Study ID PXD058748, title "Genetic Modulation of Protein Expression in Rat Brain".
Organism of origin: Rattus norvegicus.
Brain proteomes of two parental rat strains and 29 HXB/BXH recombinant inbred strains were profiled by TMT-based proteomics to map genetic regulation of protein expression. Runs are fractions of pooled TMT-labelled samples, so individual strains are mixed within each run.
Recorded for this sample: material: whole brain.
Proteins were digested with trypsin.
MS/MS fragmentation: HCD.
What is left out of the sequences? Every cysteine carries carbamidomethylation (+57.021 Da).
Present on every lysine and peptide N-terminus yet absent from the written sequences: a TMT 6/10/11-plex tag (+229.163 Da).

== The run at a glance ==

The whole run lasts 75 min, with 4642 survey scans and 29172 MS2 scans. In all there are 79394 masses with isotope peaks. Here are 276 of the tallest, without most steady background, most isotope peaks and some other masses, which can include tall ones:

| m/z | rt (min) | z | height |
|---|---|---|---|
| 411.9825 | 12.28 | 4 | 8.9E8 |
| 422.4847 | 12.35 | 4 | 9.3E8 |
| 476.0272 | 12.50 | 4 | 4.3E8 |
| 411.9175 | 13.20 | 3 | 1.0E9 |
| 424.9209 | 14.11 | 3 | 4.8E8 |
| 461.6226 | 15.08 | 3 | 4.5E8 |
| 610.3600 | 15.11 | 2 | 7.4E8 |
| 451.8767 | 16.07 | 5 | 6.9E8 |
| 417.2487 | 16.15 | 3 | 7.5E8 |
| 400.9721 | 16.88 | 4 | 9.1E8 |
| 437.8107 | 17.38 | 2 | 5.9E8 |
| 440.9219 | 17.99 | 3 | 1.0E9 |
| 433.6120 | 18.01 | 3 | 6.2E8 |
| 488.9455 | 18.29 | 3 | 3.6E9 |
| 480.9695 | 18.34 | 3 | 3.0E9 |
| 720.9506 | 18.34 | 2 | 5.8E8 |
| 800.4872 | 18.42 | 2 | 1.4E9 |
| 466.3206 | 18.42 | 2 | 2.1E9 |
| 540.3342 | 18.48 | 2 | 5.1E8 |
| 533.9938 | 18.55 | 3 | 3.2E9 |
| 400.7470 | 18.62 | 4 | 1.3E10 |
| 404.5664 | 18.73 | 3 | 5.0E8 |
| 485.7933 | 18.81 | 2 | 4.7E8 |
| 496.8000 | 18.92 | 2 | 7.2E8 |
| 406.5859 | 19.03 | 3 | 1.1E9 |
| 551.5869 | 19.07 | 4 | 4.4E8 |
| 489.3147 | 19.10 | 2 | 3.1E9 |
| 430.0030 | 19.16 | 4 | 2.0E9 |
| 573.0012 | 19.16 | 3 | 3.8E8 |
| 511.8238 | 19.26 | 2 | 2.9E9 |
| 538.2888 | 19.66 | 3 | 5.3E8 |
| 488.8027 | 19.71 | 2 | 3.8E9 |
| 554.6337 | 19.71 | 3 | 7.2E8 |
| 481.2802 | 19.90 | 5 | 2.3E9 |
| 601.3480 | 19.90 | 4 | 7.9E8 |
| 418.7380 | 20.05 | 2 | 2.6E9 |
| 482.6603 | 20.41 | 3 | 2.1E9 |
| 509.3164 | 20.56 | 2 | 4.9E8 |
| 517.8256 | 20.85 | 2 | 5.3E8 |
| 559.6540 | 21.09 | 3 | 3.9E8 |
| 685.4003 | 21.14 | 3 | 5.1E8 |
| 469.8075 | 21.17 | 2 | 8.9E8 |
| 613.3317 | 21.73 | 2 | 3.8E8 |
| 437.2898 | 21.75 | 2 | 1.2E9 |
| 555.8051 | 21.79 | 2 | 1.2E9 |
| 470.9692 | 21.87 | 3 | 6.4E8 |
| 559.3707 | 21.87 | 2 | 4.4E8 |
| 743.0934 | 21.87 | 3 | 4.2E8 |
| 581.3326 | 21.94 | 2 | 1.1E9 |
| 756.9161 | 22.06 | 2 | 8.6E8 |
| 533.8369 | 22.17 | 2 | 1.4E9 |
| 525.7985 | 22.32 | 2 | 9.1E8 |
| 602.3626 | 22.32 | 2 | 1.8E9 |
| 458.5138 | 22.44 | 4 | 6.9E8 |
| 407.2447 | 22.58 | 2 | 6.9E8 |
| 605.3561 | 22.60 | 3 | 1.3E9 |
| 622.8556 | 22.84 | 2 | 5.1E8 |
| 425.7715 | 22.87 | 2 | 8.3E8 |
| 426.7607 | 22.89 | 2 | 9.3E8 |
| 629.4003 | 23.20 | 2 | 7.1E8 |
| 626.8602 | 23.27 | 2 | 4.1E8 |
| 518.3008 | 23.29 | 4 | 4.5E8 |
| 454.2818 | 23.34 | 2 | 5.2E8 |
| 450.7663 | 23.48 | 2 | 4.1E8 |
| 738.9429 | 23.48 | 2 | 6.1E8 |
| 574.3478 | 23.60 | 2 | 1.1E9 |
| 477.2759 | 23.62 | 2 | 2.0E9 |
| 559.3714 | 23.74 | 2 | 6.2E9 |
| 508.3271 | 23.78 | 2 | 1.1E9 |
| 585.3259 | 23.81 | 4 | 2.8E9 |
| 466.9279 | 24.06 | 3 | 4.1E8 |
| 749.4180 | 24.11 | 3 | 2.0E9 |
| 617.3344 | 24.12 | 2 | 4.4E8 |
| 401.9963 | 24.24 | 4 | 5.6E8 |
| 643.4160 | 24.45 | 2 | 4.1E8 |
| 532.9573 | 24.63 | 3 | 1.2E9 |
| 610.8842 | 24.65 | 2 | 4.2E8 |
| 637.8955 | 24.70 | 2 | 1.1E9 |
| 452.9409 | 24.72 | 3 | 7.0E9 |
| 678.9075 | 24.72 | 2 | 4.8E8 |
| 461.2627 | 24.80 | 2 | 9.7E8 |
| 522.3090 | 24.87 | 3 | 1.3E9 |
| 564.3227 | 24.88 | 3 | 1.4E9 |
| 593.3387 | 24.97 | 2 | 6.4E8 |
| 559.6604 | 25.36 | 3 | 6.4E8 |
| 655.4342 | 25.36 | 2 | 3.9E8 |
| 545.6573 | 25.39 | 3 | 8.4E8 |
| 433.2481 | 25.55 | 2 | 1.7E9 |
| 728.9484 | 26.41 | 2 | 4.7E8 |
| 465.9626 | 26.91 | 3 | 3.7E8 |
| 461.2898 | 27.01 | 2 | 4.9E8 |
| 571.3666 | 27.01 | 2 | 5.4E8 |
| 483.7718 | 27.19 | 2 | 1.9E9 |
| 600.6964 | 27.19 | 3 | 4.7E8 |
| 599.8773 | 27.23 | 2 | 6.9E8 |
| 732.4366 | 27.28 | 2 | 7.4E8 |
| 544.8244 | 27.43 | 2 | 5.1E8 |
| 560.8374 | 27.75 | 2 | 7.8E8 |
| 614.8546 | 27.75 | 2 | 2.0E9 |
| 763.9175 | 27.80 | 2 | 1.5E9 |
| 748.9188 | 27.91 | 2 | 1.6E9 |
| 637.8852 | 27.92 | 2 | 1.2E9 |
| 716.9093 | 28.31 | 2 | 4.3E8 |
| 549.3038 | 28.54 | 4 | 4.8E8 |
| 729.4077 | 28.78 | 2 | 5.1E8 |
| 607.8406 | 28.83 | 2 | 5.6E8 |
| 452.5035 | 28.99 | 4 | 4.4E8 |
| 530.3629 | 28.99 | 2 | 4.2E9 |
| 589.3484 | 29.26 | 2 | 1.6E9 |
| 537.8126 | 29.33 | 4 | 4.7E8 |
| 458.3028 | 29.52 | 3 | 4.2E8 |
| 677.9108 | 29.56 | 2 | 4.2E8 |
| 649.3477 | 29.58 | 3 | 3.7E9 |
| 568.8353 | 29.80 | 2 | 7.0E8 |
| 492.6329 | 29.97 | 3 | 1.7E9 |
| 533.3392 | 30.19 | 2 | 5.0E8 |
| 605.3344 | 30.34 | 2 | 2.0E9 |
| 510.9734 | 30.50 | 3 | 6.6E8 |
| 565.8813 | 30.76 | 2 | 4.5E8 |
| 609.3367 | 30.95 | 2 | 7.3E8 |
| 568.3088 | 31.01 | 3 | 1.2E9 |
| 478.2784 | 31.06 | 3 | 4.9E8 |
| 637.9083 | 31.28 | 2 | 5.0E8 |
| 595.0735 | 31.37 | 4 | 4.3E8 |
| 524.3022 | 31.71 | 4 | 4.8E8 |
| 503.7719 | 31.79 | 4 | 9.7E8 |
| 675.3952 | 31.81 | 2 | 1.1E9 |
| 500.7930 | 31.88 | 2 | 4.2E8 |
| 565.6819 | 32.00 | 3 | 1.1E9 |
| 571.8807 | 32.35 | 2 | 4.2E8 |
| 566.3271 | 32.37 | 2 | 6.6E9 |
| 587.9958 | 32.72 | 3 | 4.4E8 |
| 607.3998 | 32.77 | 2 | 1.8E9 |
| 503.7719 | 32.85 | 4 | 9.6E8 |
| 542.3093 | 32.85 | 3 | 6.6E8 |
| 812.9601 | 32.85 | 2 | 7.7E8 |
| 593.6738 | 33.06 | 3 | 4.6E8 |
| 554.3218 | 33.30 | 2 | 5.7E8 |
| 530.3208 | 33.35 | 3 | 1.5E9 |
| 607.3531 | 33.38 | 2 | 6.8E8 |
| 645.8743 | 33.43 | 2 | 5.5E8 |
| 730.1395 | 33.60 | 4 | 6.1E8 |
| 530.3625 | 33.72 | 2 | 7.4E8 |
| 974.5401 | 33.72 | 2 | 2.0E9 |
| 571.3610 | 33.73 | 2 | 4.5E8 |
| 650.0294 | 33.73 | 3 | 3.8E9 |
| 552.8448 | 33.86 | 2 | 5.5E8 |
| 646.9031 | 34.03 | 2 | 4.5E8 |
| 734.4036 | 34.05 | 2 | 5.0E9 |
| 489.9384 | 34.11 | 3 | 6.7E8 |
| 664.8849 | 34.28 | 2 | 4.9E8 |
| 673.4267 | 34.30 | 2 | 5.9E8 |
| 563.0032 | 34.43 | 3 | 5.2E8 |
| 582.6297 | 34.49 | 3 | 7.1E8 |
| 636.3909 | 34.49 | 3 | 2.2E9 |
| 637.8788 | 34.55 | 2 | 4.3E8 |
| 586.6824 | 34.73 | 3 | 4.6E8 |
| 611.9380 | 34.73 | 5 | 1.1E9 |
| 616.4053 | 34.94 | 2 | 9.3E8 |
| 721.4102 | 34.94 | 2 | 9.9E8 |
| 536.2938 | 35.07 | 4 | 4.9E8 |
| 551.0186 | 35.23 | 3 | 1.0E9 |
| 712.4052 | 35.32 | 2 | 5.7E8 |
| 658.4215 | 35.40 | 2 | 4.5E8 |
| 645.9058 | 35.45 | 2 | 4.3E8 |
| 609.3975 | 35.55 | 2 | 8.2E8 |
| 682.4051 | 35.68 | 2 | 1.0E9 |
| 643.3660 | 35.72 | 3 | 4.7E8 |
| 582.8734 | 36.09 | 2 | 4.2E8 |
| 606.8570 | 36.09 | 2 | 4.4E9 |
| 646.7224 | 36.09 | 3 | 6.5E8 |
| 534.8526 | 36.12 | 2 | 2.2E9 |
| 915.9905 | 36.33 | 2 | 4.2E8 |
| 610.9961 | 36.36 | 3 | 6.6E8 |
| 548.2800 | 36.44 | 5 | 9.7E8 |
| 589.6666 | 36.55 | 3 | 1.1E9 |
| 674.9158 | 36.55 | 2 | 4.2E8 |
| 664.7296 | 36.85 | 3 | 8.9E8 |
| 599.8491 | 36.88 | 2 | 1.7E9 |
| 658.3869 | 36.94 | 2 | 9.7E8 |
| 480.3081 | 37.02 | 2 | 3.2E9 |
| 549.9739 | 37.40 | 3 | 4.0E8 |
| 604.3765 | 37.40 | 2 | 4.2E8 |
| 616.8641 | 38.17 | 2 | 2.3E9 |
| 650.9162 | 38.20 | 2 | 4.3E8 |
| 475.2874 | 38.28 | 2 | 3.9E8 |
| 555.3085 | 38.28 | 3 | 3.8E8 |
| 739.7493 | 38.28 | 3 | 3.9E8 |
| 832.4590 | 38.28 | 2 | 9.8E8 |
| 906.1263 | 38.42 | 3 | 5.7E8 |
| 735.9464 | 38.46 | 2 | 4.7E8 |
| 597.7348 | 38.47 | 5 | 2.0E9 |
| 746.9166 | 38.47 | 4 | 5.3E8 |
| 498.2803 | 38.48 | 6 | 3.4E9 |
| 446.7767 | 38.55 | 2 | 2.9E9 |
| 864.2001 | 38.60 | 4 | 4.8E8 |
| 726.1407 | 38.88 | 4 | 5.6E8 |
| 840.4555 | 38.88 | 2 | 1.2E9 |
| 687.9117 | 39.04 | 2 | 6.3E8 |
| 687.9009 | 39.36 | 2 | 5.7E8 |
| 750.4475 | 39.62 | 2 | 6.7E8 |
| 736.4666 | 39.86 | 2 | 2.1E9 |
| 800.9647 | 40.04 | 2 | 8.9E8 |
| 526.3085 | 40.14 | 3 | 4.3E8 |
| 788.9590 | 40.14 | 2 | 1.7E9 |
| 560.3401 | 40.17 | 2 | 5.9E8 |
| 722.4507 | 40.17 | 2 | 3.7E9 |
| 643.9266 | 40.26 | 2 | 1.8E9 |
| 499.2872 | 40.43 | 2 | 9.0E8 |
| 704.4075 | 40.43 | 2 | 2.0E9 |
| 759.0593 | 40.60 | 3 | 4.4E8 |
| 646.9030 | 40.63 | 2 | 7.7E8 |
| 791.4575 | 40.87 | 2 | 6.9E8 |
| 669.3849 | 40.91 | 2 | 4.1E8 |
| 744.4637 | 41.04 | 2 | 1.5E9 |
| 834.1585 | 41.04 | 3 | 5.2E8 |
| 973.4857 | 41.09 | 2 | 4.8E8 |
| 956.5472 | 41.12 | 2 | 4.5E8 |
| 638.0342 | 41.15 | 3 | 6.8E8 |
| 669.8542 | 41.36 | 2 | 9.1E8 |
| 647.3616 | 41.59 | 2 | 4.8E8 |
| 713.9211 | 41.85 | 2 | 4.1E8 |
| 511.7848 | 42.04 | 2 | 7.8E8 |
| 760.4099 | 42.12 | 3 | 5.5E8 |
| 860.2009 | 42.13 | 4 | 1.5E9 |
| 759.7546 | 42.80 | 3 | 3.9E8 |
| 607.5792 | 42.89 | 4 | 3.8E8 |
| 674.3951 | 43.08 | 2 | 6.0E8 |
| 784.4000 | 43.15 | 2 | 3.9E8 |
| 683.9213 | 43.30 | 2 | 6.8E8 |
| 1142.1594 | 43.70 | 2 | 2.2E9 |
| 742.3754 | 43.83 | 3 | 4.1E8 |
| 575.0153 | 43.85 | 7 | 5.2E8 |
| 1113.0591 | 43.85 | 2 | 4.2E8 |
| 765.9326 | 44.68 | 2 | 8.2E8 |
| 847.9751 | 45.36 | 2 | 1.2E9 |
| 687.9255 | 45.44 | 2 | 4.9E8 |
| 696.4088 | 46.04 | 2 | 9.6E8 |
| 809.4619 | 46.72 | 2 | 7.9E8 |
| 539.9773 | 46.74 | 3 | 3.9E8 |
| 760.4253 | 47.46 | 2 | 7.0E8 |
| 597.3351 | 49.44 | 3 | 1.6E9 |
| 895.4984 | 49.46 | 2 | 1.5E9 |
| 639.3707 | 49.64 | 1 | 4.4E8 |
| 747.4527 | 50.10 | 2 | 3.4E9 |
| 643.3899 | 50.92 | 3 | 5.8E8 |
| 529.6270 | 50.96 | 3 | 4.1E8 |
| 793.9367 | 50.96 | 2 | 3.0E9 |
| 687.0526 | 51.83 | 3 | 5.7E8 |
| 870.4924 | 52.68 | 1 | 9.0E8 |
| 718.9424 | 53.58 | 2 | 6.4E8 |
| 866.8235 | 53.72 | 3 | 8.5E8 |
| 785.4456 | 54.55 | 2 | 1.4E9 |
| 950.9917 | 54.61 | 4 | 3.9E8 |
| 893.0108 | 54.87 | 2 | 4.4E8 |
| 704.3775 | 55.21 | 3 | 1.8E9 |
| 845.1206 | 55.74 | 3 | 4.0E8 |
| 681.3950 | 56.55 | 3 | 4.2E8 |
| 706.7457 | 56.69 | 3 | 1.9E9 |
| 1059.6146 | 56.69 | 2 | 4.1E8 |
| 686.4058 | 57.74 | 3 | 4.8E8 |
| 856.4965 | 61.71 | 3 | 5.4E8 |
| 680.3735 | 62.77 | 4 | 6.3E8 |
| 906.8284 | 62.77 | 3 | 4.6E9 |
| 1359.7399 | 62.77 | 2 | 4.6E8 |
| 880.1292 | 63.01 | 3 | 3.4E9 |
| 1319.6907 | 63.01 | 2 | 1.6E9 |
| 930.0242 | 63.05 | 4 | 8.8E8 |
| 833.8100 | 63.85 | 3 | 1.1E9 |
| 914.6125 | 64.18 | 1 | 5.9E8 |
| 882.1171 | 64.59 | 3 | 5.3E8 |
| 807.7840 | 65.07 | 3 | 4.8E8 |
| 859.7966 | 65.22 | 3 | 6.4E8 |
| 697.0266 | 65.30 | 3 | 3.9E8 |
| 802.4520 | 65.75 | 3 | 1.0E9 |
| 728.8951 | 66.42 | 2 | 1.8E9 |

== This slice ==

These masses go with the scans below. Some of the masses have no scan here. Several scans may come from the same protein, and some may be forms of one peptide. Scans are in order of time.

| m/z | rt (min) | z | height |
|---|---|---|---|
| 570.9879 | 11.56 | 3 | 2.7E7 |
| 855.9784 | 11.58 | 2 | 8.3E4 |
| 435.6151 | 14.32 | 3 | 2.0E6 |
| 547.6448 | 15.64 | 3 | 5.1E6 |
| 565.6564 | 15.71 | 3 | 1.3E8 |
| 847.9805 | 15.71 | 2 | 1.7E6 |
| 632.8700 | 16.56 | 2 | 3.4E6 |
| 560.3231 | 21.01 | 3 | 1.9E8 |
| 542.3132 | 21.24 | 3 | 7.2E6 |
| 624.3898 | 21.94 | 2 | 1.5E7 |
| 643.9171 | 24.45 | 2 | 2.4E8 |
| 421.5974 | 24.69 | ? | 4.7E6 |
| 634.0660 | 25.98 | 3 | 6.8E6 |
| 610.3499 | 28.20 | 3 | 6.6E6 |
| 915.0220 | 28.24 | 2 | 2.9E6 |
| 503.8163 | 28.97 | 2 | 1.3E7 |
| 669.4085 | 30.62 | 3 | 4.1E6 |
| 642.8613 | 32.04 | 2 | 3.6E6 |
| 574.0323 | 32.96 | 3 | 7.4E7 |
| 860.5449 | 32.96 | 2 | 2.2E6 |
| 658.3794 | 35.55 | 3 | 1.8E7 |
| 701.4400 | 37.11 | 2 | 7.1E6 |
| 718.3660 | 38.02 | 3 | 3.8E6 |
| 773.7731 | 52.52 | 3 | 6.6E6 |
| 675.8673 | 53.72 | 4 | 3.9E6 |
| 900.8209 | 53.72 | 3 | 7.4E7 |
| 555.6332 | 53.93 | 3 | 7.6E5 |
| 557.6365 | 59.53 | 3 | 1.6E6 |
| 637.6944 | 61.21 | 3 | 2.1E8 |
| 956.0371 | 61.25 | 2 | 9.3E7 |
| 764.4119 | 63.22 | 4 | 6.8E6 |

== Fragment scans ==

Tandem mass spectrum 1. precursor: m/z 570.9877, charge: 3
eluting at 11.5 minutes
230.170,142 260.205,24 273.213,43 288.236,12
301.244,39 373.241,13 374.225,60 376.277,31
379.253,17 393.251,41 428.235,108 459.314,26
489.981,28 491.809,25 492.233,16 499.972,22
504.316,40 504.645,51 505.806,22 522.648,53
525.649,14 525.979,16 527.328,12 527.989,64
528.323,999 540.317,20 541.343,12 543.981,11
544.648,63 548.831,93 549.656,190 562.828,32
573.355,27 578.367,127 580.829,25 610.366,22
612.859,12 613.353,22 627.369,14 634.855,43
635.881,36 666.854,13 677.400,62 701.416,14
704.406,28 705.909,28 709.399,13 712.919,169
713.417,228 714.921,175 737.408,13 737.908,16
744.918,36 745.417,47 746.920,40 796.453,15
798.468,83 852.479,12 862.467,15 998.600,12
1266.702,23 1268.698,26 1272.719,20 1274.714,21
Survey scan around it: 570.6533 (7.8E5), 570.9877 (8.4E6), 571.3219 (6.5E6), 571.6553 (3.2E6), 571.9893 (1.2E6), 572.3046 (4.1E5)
Best candidate: M(ox)DKPQNM(ox)K, 90%
Ions assigned: 549.656 [precursor-CH4SO³⁺], 230.170 [tag ion], 578.367 [y_6-CH4SO²⁺], 428.235 [b_2-CH4SO], 798.468 [y_5-CH4SO], 376.277 [y_1], 573.355 [y_3-CH4SO], 459.314 [y_2-CH4SO], 610.366 [y_6²⁺], 492.233 [b_2], 862.467 [y_5], 701.416 [y_4-CH4SO]

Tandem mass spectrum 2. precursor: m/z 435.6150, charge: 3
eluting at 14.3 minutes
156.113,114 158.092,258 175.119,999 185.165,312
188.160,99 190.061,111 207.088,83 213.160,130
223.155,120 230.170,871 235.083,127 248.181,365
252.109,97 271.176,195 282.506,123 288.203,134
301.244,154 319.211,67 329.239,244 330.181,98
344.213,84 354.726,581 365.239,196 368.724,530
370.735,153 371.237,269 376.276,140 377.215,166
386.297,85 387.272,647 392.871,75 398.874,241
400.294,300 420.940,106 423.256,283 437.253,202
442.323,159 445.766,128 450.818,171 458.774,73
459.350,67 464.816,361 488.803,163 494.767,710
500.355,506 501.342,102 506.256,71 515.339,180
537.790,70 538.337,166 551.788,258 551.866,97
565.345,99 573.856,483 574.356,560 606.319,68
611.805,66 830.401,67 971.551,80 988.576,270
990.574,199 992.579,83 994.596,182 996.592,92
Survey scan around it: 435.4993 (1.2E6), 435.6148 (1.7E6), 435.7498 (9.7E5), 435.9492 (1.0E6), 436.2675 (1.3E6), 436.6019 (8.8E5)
Best candidate: VIKETTR, 99%
Ions assigned: 175.119 [y_1], 230.170 [tag ion], 464.816 [b_4²⁺], 400.294 [b_3²⁺], 423.256 [y_5-H2O²⁺], 158.092 [y_1-NH3], 329.239 [b_1], 515.339 [b_5²⁺], 377.215 [y_3], 488.803 [y_6²⁺], 442.323 [b_2], 301.244 [a_1], 506.256 [y_4]

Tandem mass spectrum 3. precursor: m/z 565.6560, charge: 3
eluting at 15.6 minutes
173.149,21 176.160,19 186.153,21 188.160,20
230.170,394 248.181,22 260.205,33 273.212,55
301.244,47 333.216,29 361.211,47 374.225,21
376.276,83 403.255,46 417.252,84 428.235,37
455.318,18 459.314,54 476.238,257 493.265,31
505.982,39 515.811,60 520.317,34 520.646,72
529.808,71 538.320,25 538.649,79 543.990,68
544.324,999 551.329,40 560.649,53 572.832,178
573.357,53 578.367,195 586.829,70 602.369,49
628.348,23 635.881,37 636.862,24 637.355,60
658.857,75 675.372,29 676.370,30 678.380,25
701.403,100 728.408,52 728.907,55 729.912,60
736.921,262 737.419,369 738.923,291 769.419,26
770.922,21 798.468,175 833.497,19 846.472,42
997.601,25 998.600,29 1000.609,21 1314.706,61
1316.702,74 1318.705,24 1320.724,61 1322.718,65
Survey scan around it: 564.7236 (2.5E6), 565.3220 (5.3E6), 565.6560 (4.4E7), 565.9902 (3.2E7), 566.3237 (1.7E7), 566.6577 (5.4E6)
Best candidate: MDKPQNM(ox)K, 90%
Ions assigned: 544.324 [precursor-CH4SO³⁺], 230.170 [tag ion], 476.238 [b_2], 798.468 [y_5-CH4SO], 417.252 [b_3²⁺], 376.276 [y_1], 529.808 [b_5²⁺], 586.829 [b_6²⁺], 637.355 [y_3], 459.314 [y_2-CH4SO], 573.357 [y_3-CH4SO], 361.211 [b_1], 333.216 [a_1], 833.497 [b_3]

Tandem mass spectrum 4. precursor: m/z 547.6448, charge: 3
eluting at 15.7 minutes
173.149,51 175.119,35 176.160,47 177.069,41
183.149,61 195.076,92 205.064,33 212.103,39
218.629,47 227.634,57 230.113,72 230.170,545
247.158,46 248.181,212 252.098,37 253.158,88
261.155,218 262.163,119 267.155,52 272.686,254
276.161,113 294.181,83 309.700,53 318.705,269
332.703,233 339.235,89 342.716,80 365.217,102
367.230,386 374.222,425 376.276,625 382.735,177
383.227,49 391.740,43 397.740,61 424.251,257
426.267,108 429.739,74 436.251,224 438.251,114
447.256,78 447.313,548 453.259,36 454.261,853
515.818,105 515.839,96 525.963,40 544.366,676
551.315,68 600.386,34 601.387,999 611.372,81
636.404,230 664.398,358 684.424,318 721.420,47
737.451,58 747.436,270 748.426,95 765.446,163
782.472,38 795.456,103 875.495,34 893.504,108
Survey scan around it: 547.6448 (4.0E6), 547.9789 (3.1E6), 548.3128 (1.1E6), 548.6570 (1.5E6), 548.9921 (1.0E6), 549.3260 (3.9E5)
Best candidate: HSPLTQM(ox)GPAK, 99%
Ions assigned: 601.387 [y_4], 454.261 [b_2], 544.366 [y_3], 376.276 [y_1], 447.313 [y_2], 230.170 [tag ion], 374.222 [b_5-H2O²⁺], 367.230 [b_1], 664.398 [b_4], 684.424 [y_5-CH4SO], 747.436 [b_5-H2O], 272.686 [y_3²⁺], 332.703 [b_4²⁺], 636.404 [a_4], 436.251 [b_2-H2O], 765.446 [b_5], 438.251 [b_6-H2O²⁺], 276.161 [b_3²⁺], 426.267 [a_2], 893.504 [b_6], 748.426 [y_5], 339.235 [a_1], 447.256 [b_6²⁺], 230.113 [int TQ], 551.315 [b_3], 737.451 [a_5], 227.634 [b_2²⁺], 267.155 [b_3-H2O²⁺], 383.227 [b_5²⁺], 218.629 [b_2-H2O²⁺], 177.069 [int M(ox)G-CO], 212.103 [int TQ-H2O], 875.495 [b_6-H2O], 205.064 [int M(ox)G]

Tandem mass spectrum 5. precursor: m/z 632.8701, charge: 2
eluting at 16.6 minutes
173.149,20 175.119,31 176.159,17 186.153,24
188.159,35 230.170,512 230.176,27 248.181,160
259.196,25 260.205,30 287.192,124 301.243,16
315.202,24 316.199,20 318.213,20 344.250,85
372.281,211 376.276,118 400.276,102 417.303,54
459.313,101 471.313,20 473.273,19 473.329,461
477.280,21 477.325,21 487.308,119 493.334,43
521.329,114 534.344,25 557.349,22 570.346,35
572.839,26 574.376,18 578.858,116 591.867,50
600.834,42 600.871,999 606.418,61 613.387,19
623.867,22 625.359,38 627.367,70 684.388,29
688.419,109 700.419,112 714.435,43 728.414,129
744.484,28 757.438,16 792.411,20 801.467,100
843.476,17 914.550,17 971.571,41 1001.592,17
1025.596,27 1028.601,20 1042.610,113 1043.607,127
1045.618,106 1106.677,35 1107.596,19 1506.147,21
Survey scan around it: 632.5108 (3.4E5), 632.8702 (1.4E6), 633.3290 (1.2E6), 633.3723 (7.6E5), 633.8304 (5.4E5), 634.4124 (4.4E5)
Best candidate: GISM(ox)GTPK, 99%
Ions assigned: 600.871 [precursor-CH4SO²⁺], 230.170 [tag ion], 473.329 [y_2], 372.281 [a_2], 728.414 [b_6-CH4SO], 287.192 [b_1], 487.308 [b_3], 376.276 [y_1], 400.276 [b_2], 459.313 [a_3], 801.467 [y_6-CH4SO], 627.367 [b_5-CH4SO], 714.435 [y_5-CH4SO], 570.346 [b_4-CH4SO], 259.196 [a_1], 557.349 [y_3-NH3], 623.867 [precursor-H2O²⁺], 792.411 [b_6], 316.199 [y_4²⁺], 613.387 [y_4-H2O], 574.376 [y_3], 914.550 [y_7-CH4SO]

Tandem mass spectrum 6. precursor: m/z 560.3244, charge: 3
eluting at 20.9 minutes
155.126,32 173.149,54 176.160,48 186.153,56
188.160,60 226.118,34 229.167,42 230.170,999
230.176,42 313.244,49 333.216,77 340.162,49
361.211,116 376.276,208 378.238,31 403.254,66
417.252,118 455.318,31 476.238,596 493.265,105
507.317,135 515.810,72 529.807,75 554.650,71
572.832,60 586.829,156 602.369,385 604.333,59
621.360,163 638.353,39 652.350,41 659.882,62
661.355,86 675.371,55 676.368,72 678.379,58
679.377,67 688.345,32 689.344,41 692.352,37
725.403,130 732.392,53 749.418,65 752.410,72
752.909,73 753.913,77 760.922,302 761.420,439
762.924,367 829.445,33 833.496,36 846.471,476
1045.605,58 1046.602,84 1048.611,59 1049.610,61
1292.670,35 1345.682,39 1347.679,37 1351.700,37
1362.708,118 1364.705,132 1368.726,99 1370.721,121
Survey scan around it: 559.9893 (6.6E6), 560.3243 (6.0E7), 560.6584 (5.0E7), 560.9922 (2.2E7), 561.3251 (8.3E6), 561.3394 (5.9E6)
Compared with scan 3, the neutral mass is about 15.99 Da lighter. The peaks in common include scan 3's b_1, b_2, b_3, b_3²⁺, b_5²⁺, b_6²⁺ and y_1. Shifted by that mass: that scan's y_3 to 621.360.
Best candidate: MDKPQNMK, 99%
Ions assigned: 230.170 [tag ion], 476.238 [b_2], 846.471 [y_5], 602.369 [y_6²⁺], 376.276 [y_1], 621.360 [y_3], 586.829 [b_6²⁺], 507.317 [y_2], 417.252 [b_3²⁺], 361.211 [b_1], 333.216 [a_1], 529.807 [b_5²⁺], 554.650 [precursor-NH3³⁺], 749.418 [y_4], 659.882 [y_7²⁺], 604.333 [y_3-NH3], 732.392 [y_4-NH3], 340.162 [int PQN], 652.350 [b_7²⁺], 833.496 [b_3], 829.445 [y_5-NH3]

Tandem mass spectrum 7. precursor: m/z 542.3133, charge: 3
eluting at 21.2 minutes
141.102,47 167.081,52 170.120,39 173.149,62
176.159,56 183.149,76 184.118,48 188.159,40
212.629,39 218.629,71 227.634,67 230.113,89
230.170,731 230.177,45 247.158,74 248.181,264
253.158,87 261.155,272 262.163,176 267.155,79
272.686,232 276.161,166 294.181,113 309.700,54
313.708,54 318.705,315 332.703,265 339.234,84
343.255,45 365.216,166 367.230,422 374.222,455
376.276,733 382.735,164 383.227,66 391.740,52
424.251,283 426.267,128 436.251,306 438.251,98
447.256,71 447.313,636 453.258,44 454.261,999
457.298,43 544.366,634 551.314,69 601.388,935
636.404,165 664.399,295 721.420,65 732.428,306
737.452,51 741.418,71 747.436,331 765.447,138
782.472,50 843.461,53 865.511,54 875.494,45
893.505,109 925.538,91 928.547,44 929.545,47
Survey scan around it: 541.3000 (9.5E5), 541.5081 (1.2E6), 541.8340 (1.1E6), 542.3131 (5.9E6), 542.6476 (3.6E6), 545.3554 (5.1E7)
Against scan 4, the neutral mass is about 15.99 Da lighter. Recurring here: scan 4's b_5²⁺, b_6, b_6²⁺, y_1, y_2, y_3, y_3²⁺ and y_4. Shifted by that mass: that scan's y_5 to 732.428.
Best candidate: HSPLTQMGPAK, 99%
Ions assigned: 454.261 [b_2], 601.388 [y_4], 376.276 [y_1], 230.170 [tag ion], 447.313 [y_2], 544.366 [y_3], 374.222 [b_5-H2O²⁺], 367.230 [b_1], 747.436 [b_5-H2O], 436.251 [b_2-H2O], 732.428 [y_5], 664.399 [b_4], 332.703 [b_4²⁺], 272.686 [y_3²⁺], 276.161 [b_3²⁺], 636.404 [a_4], 765.447 [b_5], 426.267 [a_2], 893.505 [b_6], 438.251 [b_6-H2O²⁺], 230.113 [int TQ], 339.234 [a_1], 267.155 [b_3-H2O²⁺], 218.629 [b_2-H2O²⁺], 447.256 [b_6²⁺], 551.314 [b_3], 227.634 [b_2²⁺], 383.227 [b_5²⁺], 865.511 [a_6], 843.461 [y_6-NH3], 737.452 [a_5], 184.118 [b_1²⁺], 875.494 [b_6-H2O]

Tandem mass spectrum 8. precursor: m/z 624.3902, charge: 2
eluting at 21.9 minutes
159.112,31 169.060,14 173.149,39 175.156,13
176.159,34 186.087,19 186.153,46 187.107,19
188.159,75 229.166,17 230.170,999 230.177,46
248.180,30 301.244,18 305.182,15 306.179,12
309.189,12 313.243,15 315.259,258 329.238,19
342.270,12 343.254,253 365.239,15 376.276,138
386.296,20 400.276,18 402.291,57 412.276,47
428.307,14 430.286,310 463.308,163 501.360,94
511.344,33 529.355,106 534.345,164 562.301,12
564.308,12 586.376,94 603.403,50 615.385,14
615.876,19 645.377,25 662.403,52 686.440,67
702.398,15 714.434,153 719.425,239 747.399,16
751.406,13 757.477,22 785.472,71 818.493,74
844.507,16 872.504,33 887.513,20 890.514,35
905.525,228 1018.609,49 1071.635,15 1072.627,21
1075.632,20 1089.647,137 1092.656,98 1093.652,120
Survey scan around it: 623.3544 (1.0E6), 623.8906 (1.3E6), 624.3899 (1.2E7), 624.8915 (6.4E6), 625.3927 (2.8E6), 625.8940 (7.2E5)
Best candidate: ISVGQASK, 99%
Ions assigned: 230.170 [tag ion], 430.286 [b_2], 315.259 [a_1], 343.254 [b_1], 719.425 [y_5], 905.525 [y_7], 534.345 [y_3], 463.308 [y_2], 714.434 [b_5], 376.276 [y_1], 529.355 [b_3], 501.360 [a_3], 586.376 [b_4], 818.493 [y_6], 785.472 [b_6], 686.440 [a_5], 402.291 [a_2], 662.403 [y_4], 412.276 [b_2-H2O], 872.504 [b_7], 511.344 [b_3-H2O], 159.112 [int SV-CO], 645.377 [y_4-NH3], 757.477 [a_6], 887.513 [y_7-H2O], 186.087 [int GQ], 187.107 [int SV], 615.876 [precursor-NH3²⁺], 844.507 [a_7], 702.398 [y_5-NH3], 615.385 [precursor-H2O²⁺]

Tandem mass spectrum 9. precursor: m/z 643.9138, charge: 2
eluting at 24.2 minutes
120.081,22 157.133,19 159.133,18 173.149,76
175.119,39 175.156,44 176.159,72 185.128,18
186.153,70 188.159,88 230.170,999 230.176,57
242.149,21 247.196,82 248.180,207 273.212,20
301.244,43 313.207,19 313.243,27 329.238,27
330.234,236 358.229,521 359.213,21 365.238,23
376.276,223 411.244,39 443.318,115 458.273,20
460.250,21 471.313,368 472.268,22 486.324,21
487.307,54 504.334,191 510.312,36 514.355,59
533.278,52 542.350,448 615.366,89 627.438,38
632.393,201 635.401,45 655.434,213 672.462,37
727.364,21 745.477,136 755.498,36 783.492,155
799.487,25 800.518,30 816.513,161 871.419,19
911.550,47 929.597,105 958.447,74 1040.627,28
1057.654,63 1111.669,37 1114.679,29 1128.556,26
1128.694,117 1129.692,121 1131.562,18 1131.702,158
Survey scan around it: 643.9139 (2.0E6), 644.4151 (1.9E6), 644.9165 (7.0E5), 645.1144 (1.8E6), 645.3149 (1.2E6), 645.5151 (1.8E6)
Best candidate: QLALQQK, 99%
Ions assigned: 230.170 [tag ion], 358.229 [b_1], 542.350 [b_3], 471.313 [b_2], 330.234 [a_1], 376.276 [y_1], 655.434 [b_4], 632.393 [y_3], 504.334 [y_2], 816.513 [y_5], 783.492 [b_5], 745.477 [y_4], 443.318 [a_2], 929.597 [y_6], 615.366 [y_3-NH3], 514.355 [a_3], 487.307 [y_2-NH3], 911.550 [b_6], 635.401 [precursor-NH3²⁺], 627.438 [a_4], 755.498 [a_5], 799.487 [y_5-NH3], 486.324 [y_2-H2O], 242.149 [int LQ], 157.133 [int LA-CO], 185.128 [int LA]

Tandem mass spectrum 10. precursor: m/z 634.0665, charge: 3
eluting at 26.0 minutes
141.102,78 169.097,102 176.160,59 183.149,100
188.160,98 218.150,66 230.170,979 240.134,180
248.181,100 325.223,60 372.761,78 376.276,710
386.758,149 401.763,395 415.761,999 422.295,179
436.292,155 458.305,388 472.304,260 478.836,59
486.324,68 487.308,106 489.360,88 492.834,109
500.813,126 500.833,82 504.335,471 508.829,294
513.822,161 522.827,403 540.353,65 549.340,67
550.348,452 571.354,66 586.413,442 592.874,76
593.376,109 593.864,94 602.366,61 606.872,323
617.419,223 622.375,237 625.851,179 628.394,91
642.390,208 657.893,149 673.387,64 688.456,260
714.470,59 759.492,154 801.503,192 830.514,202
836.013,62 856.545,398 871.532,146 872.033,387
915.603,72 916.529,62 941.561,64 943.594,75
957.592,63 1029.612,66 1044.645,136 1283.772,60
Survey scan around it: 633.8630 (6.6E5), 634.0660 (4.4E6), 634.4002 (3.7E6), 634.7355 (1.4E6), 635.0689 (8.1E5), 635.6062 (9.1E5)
Best candidate: GKGEITPAAIQK, 99%
Ions assigned: 415.761 [b_4²⁺], 230.170 [tag ion], 376.276 [y_1], 504.335 [y_2], 522.827 [b_6²⁺], 856.545 [y_6], 606.872 [b_8²⁺], 472.304 [b_5²⁺], 688.456 [y_4], 617.419 [y_3], 642.390 [b_9²⁺], 830.514 [b_4], 240.134 [int PAA], 513.822 [b_6-H2O²⁺], 759.492 [y_5], 1044.645 [b_6], 487.308 [y_2-NH3], 169.097 [int PA], 628.394 [precursor-NH3³⁺], 141.102 [int PA-CO], 943.594 [b_5], 915.603 [a_5], 486.324 [y_2-H2O], 571.354 [b_7²⁺], 957.592 [y_7], 1283.772 [b_9]

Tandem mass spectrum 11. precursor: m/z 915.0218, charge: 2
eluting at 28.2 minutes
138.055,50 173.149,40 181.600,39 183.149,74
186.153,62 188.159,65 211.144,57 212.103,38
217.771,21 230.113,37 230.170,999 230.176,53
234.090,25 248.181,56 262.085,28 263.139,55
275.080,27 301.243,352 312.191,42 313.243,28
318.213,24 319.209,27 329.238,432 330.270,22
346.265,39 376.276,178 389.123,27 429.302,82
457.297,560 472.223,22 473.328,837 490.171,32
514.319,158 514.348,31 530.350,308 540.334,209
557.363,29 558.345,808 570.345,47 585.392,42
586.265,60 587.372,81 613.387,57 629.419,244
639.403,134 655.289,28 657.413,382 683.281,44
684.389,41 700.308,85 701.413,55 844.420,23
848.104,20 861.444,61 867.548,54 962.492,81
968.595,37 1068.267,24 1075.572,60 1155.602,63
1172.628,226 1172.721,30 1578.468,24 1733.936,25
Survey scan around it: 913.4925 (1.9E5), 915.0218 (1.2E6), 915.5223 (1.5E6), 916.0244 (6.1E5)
Best candidate: VQTVPLTCNNPK, 99%
Ions assigned: 230.170 [tag ion], 473.328 [y_2], 558.345 [b_3], 457.297 [b_2], 329.238 [b_1], 657.413 [b_4], 301.243 [a_1], 530.350 [a_3], 629.419 [a_4], 1172.628 [y_8], 540.334 [b_3-H2O], 376.276 [y_1], 639.403 [b_4-H2O], 700.308 [int PLTCNN], 429.302 [a_2], 962.492 [y_6], 587.372 [y_3], 183.149 [int PL-CO], 1155.602 [y_8-NH3], 861.444 [y_5], 586.265 [int PLTCN], 1075.572 [y_7], 211.144 [int PL], 701.413 [y_4], 867.548 [b_6], 570.345 [y_3-NH3], 312.191 [int PLT], 684.389 [y_4-NH3], 212.103 [int NP], 968.595 [b_7], 230.113 [int QT], 490.171 [int TCNN], 262.085 [int TC], 275.080 [int CN], 389.123 [int CNN], 234.090 [int TC-CO], 844.420 [y_5-NH3], 472.223 [int PLTC]

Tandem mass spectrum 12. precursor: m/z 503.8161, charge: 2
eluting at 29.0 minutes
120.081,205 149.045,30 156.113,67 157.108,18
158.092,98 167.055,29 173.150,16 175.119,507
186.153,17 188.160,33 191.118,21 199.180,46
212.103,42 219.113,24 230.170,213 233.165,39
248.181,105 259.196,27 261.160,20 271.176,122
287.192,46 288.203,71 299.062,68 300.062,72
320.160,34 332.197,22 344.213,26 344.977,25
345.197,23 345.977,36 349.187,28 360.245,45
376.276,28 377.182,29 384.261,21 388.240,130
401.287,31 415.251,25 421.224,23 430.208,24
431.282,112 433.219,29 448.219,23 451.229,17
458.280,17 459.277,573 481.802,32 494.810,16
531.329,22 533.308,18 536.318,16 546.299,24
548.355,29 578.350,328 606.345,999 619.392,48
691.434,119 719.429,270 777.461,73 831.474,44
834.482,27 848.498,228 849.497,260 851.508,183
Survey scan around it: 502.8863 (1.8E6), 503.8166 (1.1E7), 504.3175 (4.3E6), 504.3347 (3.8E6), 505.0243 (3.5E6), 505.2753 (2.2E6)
Best candidate: GTAFIIR, 99%
Ions assigned: 606.345 [b_4], 459.277 [b_3], 175.119 [y_1], 578.350 [a_4], 719.429 [b_5], 230.170 [tag ion], 120.081 [imm. F], 388.240 [b_2], 271.176 [y_2-NH3], 691.434 [a_5], 431.282 [a_3], 158.092 [y_1-NH3], 288.203 [y_2], 619.392 [y_5], 287.192 [b_1], 360.245 [a_2], 233.165 [int FI-CO], 320.160 [int TAF], 401.287 [y_3], 548.355 [y_4], 259.196 [a_1], 219.113 [int AF], 531.329 [y_4-NH3], 332.197 [int AFI], 191.118 [int AF-CO], 384.261 [y_3-NH3], 261.160 [int FI], 157.108 [y_1-H2O], 494.810 [precursor-H2O²⁺]

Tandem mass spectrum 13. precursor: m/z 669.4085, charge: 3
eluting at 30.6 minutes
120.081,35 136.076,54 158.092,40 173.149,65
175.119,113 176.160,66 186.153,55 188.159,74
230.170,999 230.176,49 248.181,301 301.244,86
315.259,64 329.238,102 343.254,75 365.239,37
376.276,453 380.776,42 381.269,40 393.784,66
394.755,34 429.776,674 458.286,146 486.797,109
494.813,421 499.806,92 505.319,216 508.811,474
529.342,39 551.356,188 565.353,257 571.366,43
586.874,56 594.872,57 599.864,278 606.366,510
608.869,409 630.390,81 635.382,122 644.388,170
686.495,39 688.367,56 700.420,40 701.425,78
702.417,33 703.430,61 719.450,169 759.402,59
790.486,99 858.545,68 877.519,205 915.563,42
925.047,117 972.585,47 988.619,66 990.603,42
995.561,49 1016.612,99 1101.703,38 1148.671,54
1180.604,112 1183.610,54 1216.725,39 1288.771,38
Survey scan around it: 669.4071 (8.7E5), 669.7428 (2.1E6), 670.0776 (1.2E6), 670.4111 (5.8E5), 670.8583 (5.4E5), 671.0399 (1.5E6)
Best candidate: VKGDGTISAITEK, 99%
Ions assigned: 230.170 [tag ion], 429.776 [b_4²⁺], 606.366 [y_3], 508.811 [b_6²⁺], 376.276 [y_1], 608.869 [b_8²⁺], 599.864 [b_8-H2O²⁺], 565.353 [b_7²⁺], 505.319 [y_2], 877.519 [y_6], 644.388 [b_9²⁺], 719.450 [y_4], 458.286 [b_5²⁺], 635.382 [b_9-H2O²⁺], 486.797 [y_7-H2O²⁺], 329.238 [b_1], 790.486 [y_5], 1016.612 [b_6], 499.806 [b_6-H2O²⁺], 301.244 [a_1], 858.545 [b_4], 988.619 [a_6], 1148.671 [y_9], 972.585 [y_7-H2O], 990.603 [y_7], 915.563 [b_5], 1216.725 [b_8], 686.495 [b_2], 702.417 [y_4-NH3]

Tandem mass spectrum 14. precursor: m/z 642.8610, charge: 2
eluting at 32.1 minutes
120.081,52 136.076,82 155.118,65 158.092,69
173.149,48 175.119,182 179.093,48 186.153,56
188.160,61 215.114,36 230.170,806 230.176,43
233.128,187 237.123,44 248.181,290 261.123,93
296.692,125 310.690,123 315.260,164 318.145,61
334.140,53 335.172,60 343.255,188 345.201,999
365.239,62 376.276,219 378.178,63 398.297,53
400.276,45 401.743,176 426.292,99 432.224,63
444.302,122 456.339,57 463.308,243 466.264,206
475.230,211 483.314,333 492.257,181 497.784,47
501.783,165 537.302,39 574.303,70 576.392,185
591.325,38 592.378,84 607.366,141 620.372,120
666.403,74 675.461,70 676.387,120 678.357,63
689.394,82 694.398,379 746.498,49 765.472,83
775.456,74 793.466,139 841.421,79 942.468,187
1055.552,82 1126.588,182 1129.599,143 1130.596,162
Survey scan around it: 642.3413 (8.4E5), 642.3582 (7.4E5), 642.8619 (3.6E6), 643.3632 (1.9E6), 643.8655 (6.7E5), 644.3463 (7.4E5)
Best candidate: LTYSVPYGR, 99%
Ions assigned: 230.170 [tag ion], 694.398 [b_4], 475.230 [y_4-NH3], 343.255 [b_1], 942.468 [y_8], 175.119 [y_1], 492.257 [y_4], 315.260 [a_1], 607.366 [b_3], 793.466 [b_5], 444.302 [b_2], 676.387 [b_4-H2O], 426.292 [b_2-H2O], 765.472 [a_5], 136.076 [imm. Y], 841.421 [y_7], 666.403 [a_4], 775.456 [b_5-H2O], 574.303 [y_5-NH3], 158.092 [y_1-NH3], 378.178 [y_3-NH3], 678.357 [y_6], 318.145 [int PYG], 591.325 [y_5], 215.114 [y_2-NH3]

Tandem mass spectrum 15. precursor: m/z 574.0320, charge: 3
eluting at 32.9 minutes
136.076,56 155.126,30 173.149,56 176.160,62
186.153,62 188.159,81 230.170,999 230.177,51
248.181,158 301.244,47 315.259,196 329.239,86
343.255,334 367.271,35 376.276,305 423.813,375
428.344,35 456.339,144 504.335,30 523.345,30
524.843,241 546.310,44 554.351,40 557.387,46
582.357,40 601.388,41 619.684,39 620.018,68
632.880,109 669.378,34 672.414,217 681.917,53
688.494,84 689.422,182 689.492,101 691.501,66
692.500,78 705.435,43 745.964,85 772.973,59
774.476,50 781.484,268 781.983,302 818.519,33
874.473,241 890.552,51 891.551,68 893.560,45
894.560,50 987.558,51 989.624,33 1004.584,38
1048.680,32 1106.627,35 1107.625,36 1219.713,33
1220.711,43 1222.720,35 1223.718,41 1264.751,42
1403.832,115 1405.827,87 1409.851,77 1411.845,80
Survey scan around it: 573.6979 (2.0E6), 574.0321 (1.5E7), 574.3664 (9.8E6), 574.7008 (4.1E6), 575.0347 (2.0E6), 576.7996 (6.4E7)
Best candidate: LLTDSDLKK, 99%
Ions assigned: 230.170 [tag ion], 423.813 [y_3²⁺], 343.255 [b_1], 376.276 [y_1], 874.473 [b_6], 524.843 [y_5²⁺], 672.414 [b_4], 315.259 [a_1], 689.422 [y_8²⁺], 456.339 [b_2], 632.880 [y_7²⁺], 987.558 [b_7], 557.387 [b_3], 1264.751 [y_7], 582.357 [y_6²⁺], 428.344 [a_2], 367.271 [y_2²⁺], 1048.680 [y_5]

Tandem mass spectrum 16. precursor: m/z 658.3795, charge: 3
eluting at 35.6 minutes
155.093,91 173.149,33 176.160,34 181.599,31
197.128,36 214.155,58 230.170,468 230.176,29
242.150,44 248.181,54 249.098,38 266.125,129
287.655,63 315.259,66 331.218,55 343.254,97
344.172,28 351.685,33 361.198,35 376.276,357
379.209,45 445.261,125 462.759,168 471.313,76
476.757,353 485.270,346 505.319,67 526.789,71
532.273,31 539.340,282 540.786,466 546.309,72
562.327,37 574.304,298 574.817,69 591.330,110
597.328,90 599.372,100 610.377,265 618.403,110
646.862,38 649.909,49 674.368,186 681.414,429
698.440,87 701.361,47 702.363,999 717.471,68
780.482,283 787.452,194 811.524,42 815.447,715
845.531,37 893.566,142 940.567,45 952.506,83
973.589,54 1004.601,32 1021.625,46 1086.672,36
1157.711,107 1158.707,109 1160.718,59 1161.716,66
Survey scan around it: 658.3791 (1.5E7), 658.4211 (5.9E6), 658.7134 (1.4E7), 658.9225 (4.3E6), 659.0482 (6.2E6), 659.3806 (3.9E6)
Best candidate: TNEQIHQLVAAYK, 99%
Ions assigned: 702.363 [b_4], 815.447 [b_5], 230.170 [tag ion], 540.786 [b_7²⁺], 681.414 [y_4], 376.276 [y_1], 476.757 [b_6²⁺], 574.304 [b_3], 780.482 [y_5], 539.340 [y_2], 610.377 [y_3], 787.452 [a_5], 674.368 [a_4], 893.566 [y_6], 266.125 [int HQ], 445.261 [b_2], 597.328 [b_8²⁺], 952.506 [b_6], 546.309 [a_3], 214.155 [int QI-CO], 331.218 [b_1], 1021.625 [y_7], 379.209 [int QIH], 242.150 [int QI], 646.862 [b_9²⁺], 1004.601 [y_7-NH3], 532.273 [b_7-NH3²⁺]

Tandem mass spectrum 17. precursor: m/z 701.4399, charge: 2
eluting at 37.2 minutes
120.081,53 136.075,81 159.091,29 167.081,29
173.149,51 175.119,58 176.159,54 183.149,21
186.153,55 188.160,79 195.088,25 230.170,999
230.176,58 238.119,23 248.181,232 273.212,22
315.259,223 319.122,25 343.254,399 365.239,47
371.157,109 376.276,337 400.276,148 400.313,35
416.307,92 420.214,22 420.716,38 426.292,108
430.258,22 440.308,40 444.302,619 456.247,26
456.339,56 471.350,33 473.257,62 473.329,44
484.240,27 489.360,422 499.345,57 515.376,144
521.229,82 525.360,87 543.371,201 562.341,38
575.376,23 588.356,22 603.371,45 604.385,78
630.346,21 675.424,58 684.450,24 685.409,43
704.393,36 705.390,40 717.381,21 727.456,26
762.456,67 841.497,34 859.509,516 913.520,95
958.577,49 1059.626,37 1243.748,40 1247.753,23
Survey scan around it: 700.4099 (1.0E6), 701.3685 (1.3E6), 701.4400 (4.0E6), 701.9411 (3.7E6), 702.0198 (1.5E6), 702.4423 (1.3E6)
Best candidate: LTVPSADLK, 99%
Ions assigned: 230.170 [tag ion], 444.302 [b_2], 859.509 [y_6], 489.360 [y_2], 343.254 [b_1], 376.276 [y_1], 315.259 [a_1], 543.371 [b_3], 515.376 [a_3], 371.157 [int PSAD], 426.292 [b_2-H2O], 913.520 [b_7], 416.307 [a_2], 525.360 [b_3-H2O], 604.385 [y_3], 762.456 [y_5], 675.424 [y_4], 958.577 [y_7], 1059.626 [y_8], 841.497 [y_6-H2O], 471.350 [y_2-H2O], 484.240 [int PSADL], 727.456 [b_5], 430.258 [y_6²⁺]

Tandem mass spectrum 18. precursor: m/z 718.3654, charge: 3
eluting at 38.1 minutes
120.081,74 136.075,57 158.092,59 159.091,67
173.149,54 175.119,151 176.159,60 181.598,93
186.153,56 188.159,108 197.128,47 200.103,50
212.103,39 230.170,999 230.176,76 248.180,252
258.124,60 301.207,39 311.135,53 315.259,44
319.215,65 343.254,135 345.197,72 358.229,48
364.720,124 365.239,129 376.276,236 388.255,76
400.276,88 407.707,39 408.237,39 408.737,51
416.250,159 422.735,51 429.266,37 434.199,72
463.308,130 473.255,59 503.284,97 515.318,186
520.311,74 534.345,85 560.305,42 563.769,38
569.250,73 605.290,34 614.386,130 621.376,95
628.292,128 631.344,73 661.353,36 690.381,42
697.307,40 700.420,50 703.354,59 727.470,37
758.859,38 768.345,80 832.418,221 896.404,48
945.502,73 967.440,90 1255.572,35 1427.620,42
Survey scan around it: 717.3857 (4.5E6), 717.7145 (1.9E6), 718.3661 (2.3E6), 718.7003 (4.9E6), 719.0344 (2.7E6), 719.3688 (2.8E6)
Best candidate: ICQSNLQLAQAQFCSR, 99%
Ions assigned: 230.170 [tag ion], 832.418 [b_5], 175.119 [y_1], 343.254 [b_1], 503.284 [b_2], 967.440 [y_8], 768.345 [y_6], 120.081 [imm. F], 569.250 [y_4], 631.344 [b_3], 945.502 [b_6], 158.092 [y_1-NH3], 896.404 [y_7], 315.259 [a_1], 697.307 [y_5]

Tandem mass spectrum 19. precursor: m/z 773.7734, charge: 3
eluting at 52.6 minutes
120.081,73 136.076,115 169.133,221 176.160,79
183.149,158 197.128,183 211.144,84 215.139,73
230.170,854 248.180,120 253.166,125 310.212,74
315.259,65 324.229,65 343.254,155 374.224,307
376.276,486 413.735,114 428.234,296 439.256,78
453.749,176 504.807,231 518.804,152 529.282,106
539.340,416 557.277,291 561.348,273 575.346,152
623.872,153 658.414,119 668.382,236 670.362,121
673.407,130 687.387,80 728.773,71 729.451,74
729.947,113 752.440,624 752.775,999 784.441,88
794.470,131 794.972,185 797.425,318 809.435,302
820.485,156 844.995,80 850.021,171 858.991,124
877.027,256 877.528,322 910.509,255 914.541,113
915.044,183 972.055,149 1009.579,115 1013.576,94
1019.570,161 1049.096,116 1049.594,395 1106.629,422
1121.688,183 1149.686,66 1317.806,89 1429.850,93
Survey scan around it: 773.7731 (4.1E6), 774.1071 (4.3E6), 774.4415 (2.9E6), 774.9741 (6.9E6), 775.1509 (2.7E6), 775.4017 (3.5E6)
Best candidate: M(ox)DELRPLIPVLEEYK, 99%
Ions assigned: 752.775 [precursor-CH4SO³⁺ iso1], 230.170 [tag ion], 752.440 [precursor-CH4SO³⁺], 376.276 [y_1], 1106.629 [y_7], 539.340 [y_2], 797.425 [y_4], 428.234 [b_2-CH4SO], 557.277 [b_3-CH4SO], 910.509 [y_5], 668.382 [y_3], 915.044 [y_13²⁺ iso1], 850.021 [y_12²⁺], 972.055 [y_14²⁺], 670.362 [b_4-CH4SO], 136.076 [imm. Y], 1009.579 [y_6], 914.541 [y_13²⁺], 1429.850 [y_10], 439.256 [int PVLE], 310.212 [int IPV], 1149.686 [b_8-CH4SO], 324.229 [int PLI]

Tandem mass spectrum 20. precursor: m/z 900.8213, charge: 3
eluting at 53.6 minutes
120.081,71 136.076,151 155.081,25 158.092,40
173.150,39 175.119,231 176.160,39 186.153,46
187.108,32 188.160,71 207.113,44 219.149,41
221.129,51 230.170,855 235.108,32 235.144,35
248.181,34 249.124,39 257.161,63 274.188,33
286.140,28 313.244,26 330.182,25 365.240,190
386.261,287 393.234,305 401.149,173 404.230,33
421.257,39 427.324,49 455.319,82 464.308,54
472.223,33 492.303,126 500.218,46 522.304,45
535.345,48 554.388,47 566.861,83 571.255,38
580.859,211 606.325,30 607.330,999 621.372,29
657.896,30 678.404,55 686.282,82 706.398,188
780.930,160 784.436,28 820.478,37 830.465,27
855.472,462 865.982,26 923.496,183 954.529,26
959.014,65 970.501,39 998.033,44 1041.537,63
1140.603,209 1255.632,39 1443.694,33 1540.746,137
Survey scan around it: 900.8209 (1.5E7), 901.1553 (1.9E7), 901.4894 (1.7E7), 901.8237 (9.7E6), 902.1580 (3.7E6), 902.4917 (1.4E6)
Best candidate: YVDVPKPGMDVADAYVTFVR, 99%
Ions assigned: 607.330 [b_3], 230.170 [tag ion], 855.472 [y_7], 393.234 [b_1], 175.119 [y_1], 580.859 [b_6²⁺], 1140.603 [y_10], 365.240 [a_1], 706.398 [b_4], 923.496 [b_13²⁺], 401.149 [int PGMD], 780.930 [b_10²⁺], 136.076 [imm. Y], 1540.746 [y_14], 492.303 [b_2], 455.319 [int PK], 120.081 [imm. F], 959.014 [b_14²⁺], 1041.537 [y_9], 257.161 [y_2-NH3], 678.404 [a_4], 464.308 [a_2], 221.129 [int TF-CO], 427.324 [int PK-CO], 554.388 [int VPK], 500.218 [int PGMDV], 522.304 [y_4], 998.033 [y_16²⁺], 207.113 [int AY-CO], 158.092 [y_1-NH3], 1255.632 [y_11], 421.257 [y_3], 249.124 [int TF], 970.501 [y_8], 571.255 [int PGMDVA], 404.230 [y_3-NH3], 274.188 [y_2], 1443.694 [y_13], 235.108 [int AY], 657.896 [b_8²⁺], 621.372 [y_5], 784.436 [y_6], 286.140 [int DVA], 830.465 [b_11²⁺], 865.982 [b_12²⁺], 155.081 [int PG]

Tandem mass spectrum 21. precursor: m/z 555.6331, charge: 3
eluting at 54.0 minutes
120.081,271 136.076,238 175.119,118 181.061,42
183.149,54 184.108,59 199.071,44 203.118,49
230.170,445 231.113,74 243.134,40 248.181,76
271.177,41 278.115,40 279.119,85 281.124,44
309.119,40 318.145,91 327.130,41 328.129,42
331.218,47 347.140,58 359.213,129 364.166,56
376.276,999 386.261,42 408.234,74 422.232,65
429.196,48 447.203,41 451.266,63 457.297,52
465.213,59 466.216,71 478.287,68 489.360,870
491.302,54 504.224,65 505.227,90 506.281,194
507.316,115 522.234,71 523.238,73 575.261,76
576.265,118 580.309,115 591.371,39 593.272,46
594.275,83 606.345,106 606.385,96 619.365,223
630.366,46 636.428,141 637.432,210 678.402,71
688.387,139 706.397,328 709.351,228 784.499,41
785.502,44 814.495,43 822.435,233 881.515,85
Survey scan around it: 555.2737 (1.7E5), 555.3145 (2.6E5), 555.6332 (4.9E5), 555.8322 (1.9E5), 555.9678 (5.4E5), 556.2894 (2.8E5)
Best candidate: EFLSHLEEYLR, 99%
Ions assigned: 230.170 [tag ion], 706.397 [b_4], 120.081 [imm. F], 136.076 [imm. Y], 822.435 [y_6], 709.351 [y_5], 619.365 [b_3], 506.281 [b_2], 688.387 [b_4-H2O], 359.213 [b_1], 175.119 [y_1], 580.309 [y_4], 678.402 [a_4], 478.287 [a_2], 422.232 [b_5²⁺], 451.266 [y_3], 331.218 [a_1], 271.177 [y_2-NH3], 591.371 [a_3]

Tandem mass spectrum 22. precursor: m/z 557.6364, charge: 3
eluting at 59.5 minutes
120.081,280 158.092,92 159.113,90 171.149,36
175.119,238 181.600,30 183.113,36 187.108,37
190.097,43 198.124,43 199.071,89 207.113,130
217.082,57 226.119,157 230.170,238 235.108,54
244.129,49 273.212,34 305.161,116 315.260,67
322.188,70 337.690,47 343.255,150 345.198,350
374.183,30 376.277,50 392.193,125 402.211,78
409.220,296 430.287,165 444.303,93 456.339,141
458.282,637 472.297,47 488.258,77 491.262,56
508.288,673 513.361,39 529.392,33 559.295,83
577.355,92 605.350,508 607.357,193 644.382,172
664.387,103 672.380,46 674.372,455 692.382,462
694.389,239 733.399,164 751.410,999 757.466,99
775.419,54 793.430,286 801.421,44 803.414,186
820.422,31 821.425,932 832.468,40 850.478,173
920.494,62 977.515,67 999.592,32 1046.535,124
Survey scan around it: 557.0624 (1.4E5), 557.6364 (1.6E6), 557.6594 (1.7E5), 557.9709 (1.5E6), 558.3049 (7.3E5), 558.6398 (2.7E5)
Best candidate: DIFSEVGSVVSFR, 99%
Ions assigned: 751.410 [y_7], 821.425 [b_5], 508.288 [y_4], 458.282 [b_2], 605.350 [b_3], 692.382 [b_4], 674.372 [b_4-H2O], 345.198 [b_1], 409.220 [y_3], 793.430 [a_5], 120.081 [imm. F], 694.389 [y_6], 175.119 [y_1], 230.170 [tag ion], 607.357 [y_5], 803.414 [b_5-H2O], 850.478 [y_8], 430.287 [a_2], 733.399 [y_7-H2O], 226.119 [int VGS-H2O], 207.113 [int FS-CO], 392.193 [y_3-NH3], 1046.535 [b_8-H2O], 305.161 [y_2-NH3], 664.387 [a_4], 158.092 [y_1-NH3], 577.355 [a_3], 159.113 [int SV-CO], 199.071 [int SE-H2O], 322.188 [y_2], 977.515 [b_7], 920.494 [b_6], 217.082 [int SE], 491.262 [y_4-NH3], 235.108 [int FS], 244.129 [int VGS], 832.468 [y_8-H2O], 187.108 [int SV]

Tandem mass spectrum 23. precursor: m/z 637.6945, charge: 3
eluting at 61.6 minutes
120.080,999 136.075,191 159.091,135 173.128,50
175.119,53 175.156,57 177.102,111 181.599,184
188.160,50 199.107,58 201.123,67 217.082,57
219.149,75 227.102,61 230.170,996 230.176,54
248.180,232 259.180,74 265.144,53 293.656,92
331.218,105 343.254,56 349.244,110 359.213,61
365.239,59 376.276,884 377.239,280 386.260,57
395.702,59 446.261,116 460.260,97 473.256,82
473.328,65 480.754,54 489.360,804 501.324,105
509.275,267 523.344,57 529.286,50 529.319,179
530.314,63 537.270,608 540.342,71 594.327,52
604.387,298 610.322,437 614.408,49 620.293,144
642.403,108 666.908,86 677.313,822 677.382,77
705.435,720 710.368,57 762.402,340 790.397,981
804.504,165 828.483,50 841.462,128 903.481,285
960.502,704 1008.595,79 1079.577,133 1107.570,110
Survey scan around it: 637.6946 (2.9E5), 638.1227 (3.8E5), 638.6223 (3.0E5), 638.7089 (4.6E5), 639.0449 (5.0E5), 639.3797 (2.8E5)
Best candidate: TECGLLGFVTDLK, 99%
Ions assigned: 120.080 [imm. F], 230.170 [tag ion], 790.397 [b_5], 376.276 [y_1], 677.313 [b_4], 489.360 [y_2], 705.435 [y_4], 960.502 [b_7], 762.402 [a_5], 604.387 [y_3], 903.481 [b_6], 804.504 [y_5], 620.293 [b_3], 1079.577 [a_8], 1107.570 [b_8], 331.218 [b_1], 460.260 [b_2], 1008.595 [y_7], 201.123 [int VT], 217.082 [int TD], 173.128 [int VT-CO]

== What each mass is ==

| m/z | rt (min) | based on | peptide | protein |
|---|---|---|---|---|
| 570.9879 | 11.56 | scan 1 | M(ox)DKPQNM(ox)K | Cadps |
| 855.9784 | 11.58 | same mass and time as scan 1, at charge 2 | M(ox)DKPQNM(ox)K | Cadps |
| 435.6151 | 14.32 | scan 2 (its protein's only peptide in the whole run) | VIKETTR | Mitochondrial carrier homolog 2 (C. elegans) (Predicted), isoform CRA_b (A6HN83) (rests on one peptide) |
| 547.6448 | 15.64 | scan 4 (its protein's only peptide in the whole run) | HSPLTQM(ox)GPAK | Mrps28 (rests on one peptide) |
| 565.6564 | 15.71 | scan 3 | MDKPQNM(ox)K | Cadps |
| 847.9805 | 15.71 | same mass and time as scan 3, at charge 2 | MDKPQNM(ox)K | Cadps |
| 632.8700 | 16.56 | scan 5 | GISM(ox)GTPK | Igf2r |
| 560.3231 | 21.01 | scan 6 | MDKPQNMK | Cadps |
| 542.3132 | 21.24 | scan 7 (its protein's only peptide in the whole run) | HSPLTQMGPAK | Mrps28 (rests on one peptide) |
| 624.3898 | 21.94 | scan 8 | ISVGQASK | Igf2r |
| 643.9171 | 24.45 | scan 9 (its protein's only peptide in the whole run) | QLALQQK | Phldb1 (rests on one peptide) |
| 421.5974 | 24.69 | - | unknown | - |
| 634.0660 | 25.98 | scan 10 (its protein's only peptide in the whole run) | GKGEITPAAIQK | Ss18 (rests on one peptide) |
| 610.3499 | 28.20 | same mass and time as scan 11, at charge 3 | VQTVPLTCNNPK | Mug1 (or a close relative) |
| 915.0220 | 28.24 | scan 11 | VQTVPLTCNNPK | Mug1 (or a close relative) |
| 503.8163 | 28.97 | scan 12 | GTAFIIR | Igf2r |
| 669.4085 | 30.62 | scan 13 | VKGDGTISAITEK | Slc6a11 |
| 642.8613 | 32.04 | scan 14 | LTYSVPYGR | Mug1 (or a close relative) |
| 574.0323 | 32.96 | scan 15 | LLTDSDLKK | Pals2 |
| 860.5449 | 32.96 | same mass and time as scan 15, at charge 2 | LLTDSDLKK | Pals2 |
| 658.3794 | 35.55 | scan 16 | TNEQIHQLVAAYK | Anxa6 |
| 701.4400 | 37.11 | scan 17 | LTVPSADLK | Slc6a11 |
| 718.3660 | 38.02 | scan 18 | ICQSNLQLAQAQFCSR | Itga7 |
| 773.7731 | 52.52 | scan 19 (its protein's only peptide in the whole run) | M(ox)DELRPLIPVLEEYK | Olfm1 (rests on one peptide) |
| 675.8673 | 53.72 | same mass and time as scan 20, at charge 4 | YVDVPKPGMDVADAYVTFVR | Cadps |
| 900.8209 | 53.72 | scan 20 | YVDVPKPGMDVADAYVTFVR | Cadps |
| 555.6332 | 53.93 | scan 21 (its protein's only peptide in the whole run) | EFLSHLEEYLR | Arc (rests on one peptide) |
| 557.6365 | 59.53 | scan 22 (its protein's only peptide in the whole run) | DIFSEVGSVVSFR | Cstf2t (rests on one peptide) |
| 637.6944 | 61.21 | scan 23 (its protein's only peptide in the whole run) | TECGLLGFVTDLK | Atp2b4 (rests on one peptide) |
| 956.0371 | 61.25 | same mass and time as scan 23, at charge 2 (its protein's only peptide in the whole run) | TECGLLGFVTDLK | Atp2b4 (rests on one peptide) |
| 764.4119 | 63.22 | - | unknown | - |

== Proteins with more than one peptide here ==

- Scans 1, 3, 6 and 20: 2 peptides of Calcium-dependent secretion activator 1 (Cadps, Q62717). These scans cover residues 514-521 and 1155-1174 of its 1289 residues.
- Scans 5, 8 and 12: 3 peptides of Cation-independent mannose-6-phosphate receptor (Igf2r, G3V824). These scans cover residues 1024-1030, 1563-1570 and 1760-1767 of its 2481 residues.
- Scans 11 and 14: 2 peptides of Murinoglobulin-1 (Mug1, Q03626). These scans cover residues 654-662 and 1358-1369 of its 1487 residues. Each could also come from a close relative.
- Scans 13 and 17: 2 peptides of Sodium- and chloride-dependent GABA transporter 3 (Slc6a11, P31647). These scans cover residues 582-590 and 611-623 of its 627 residues.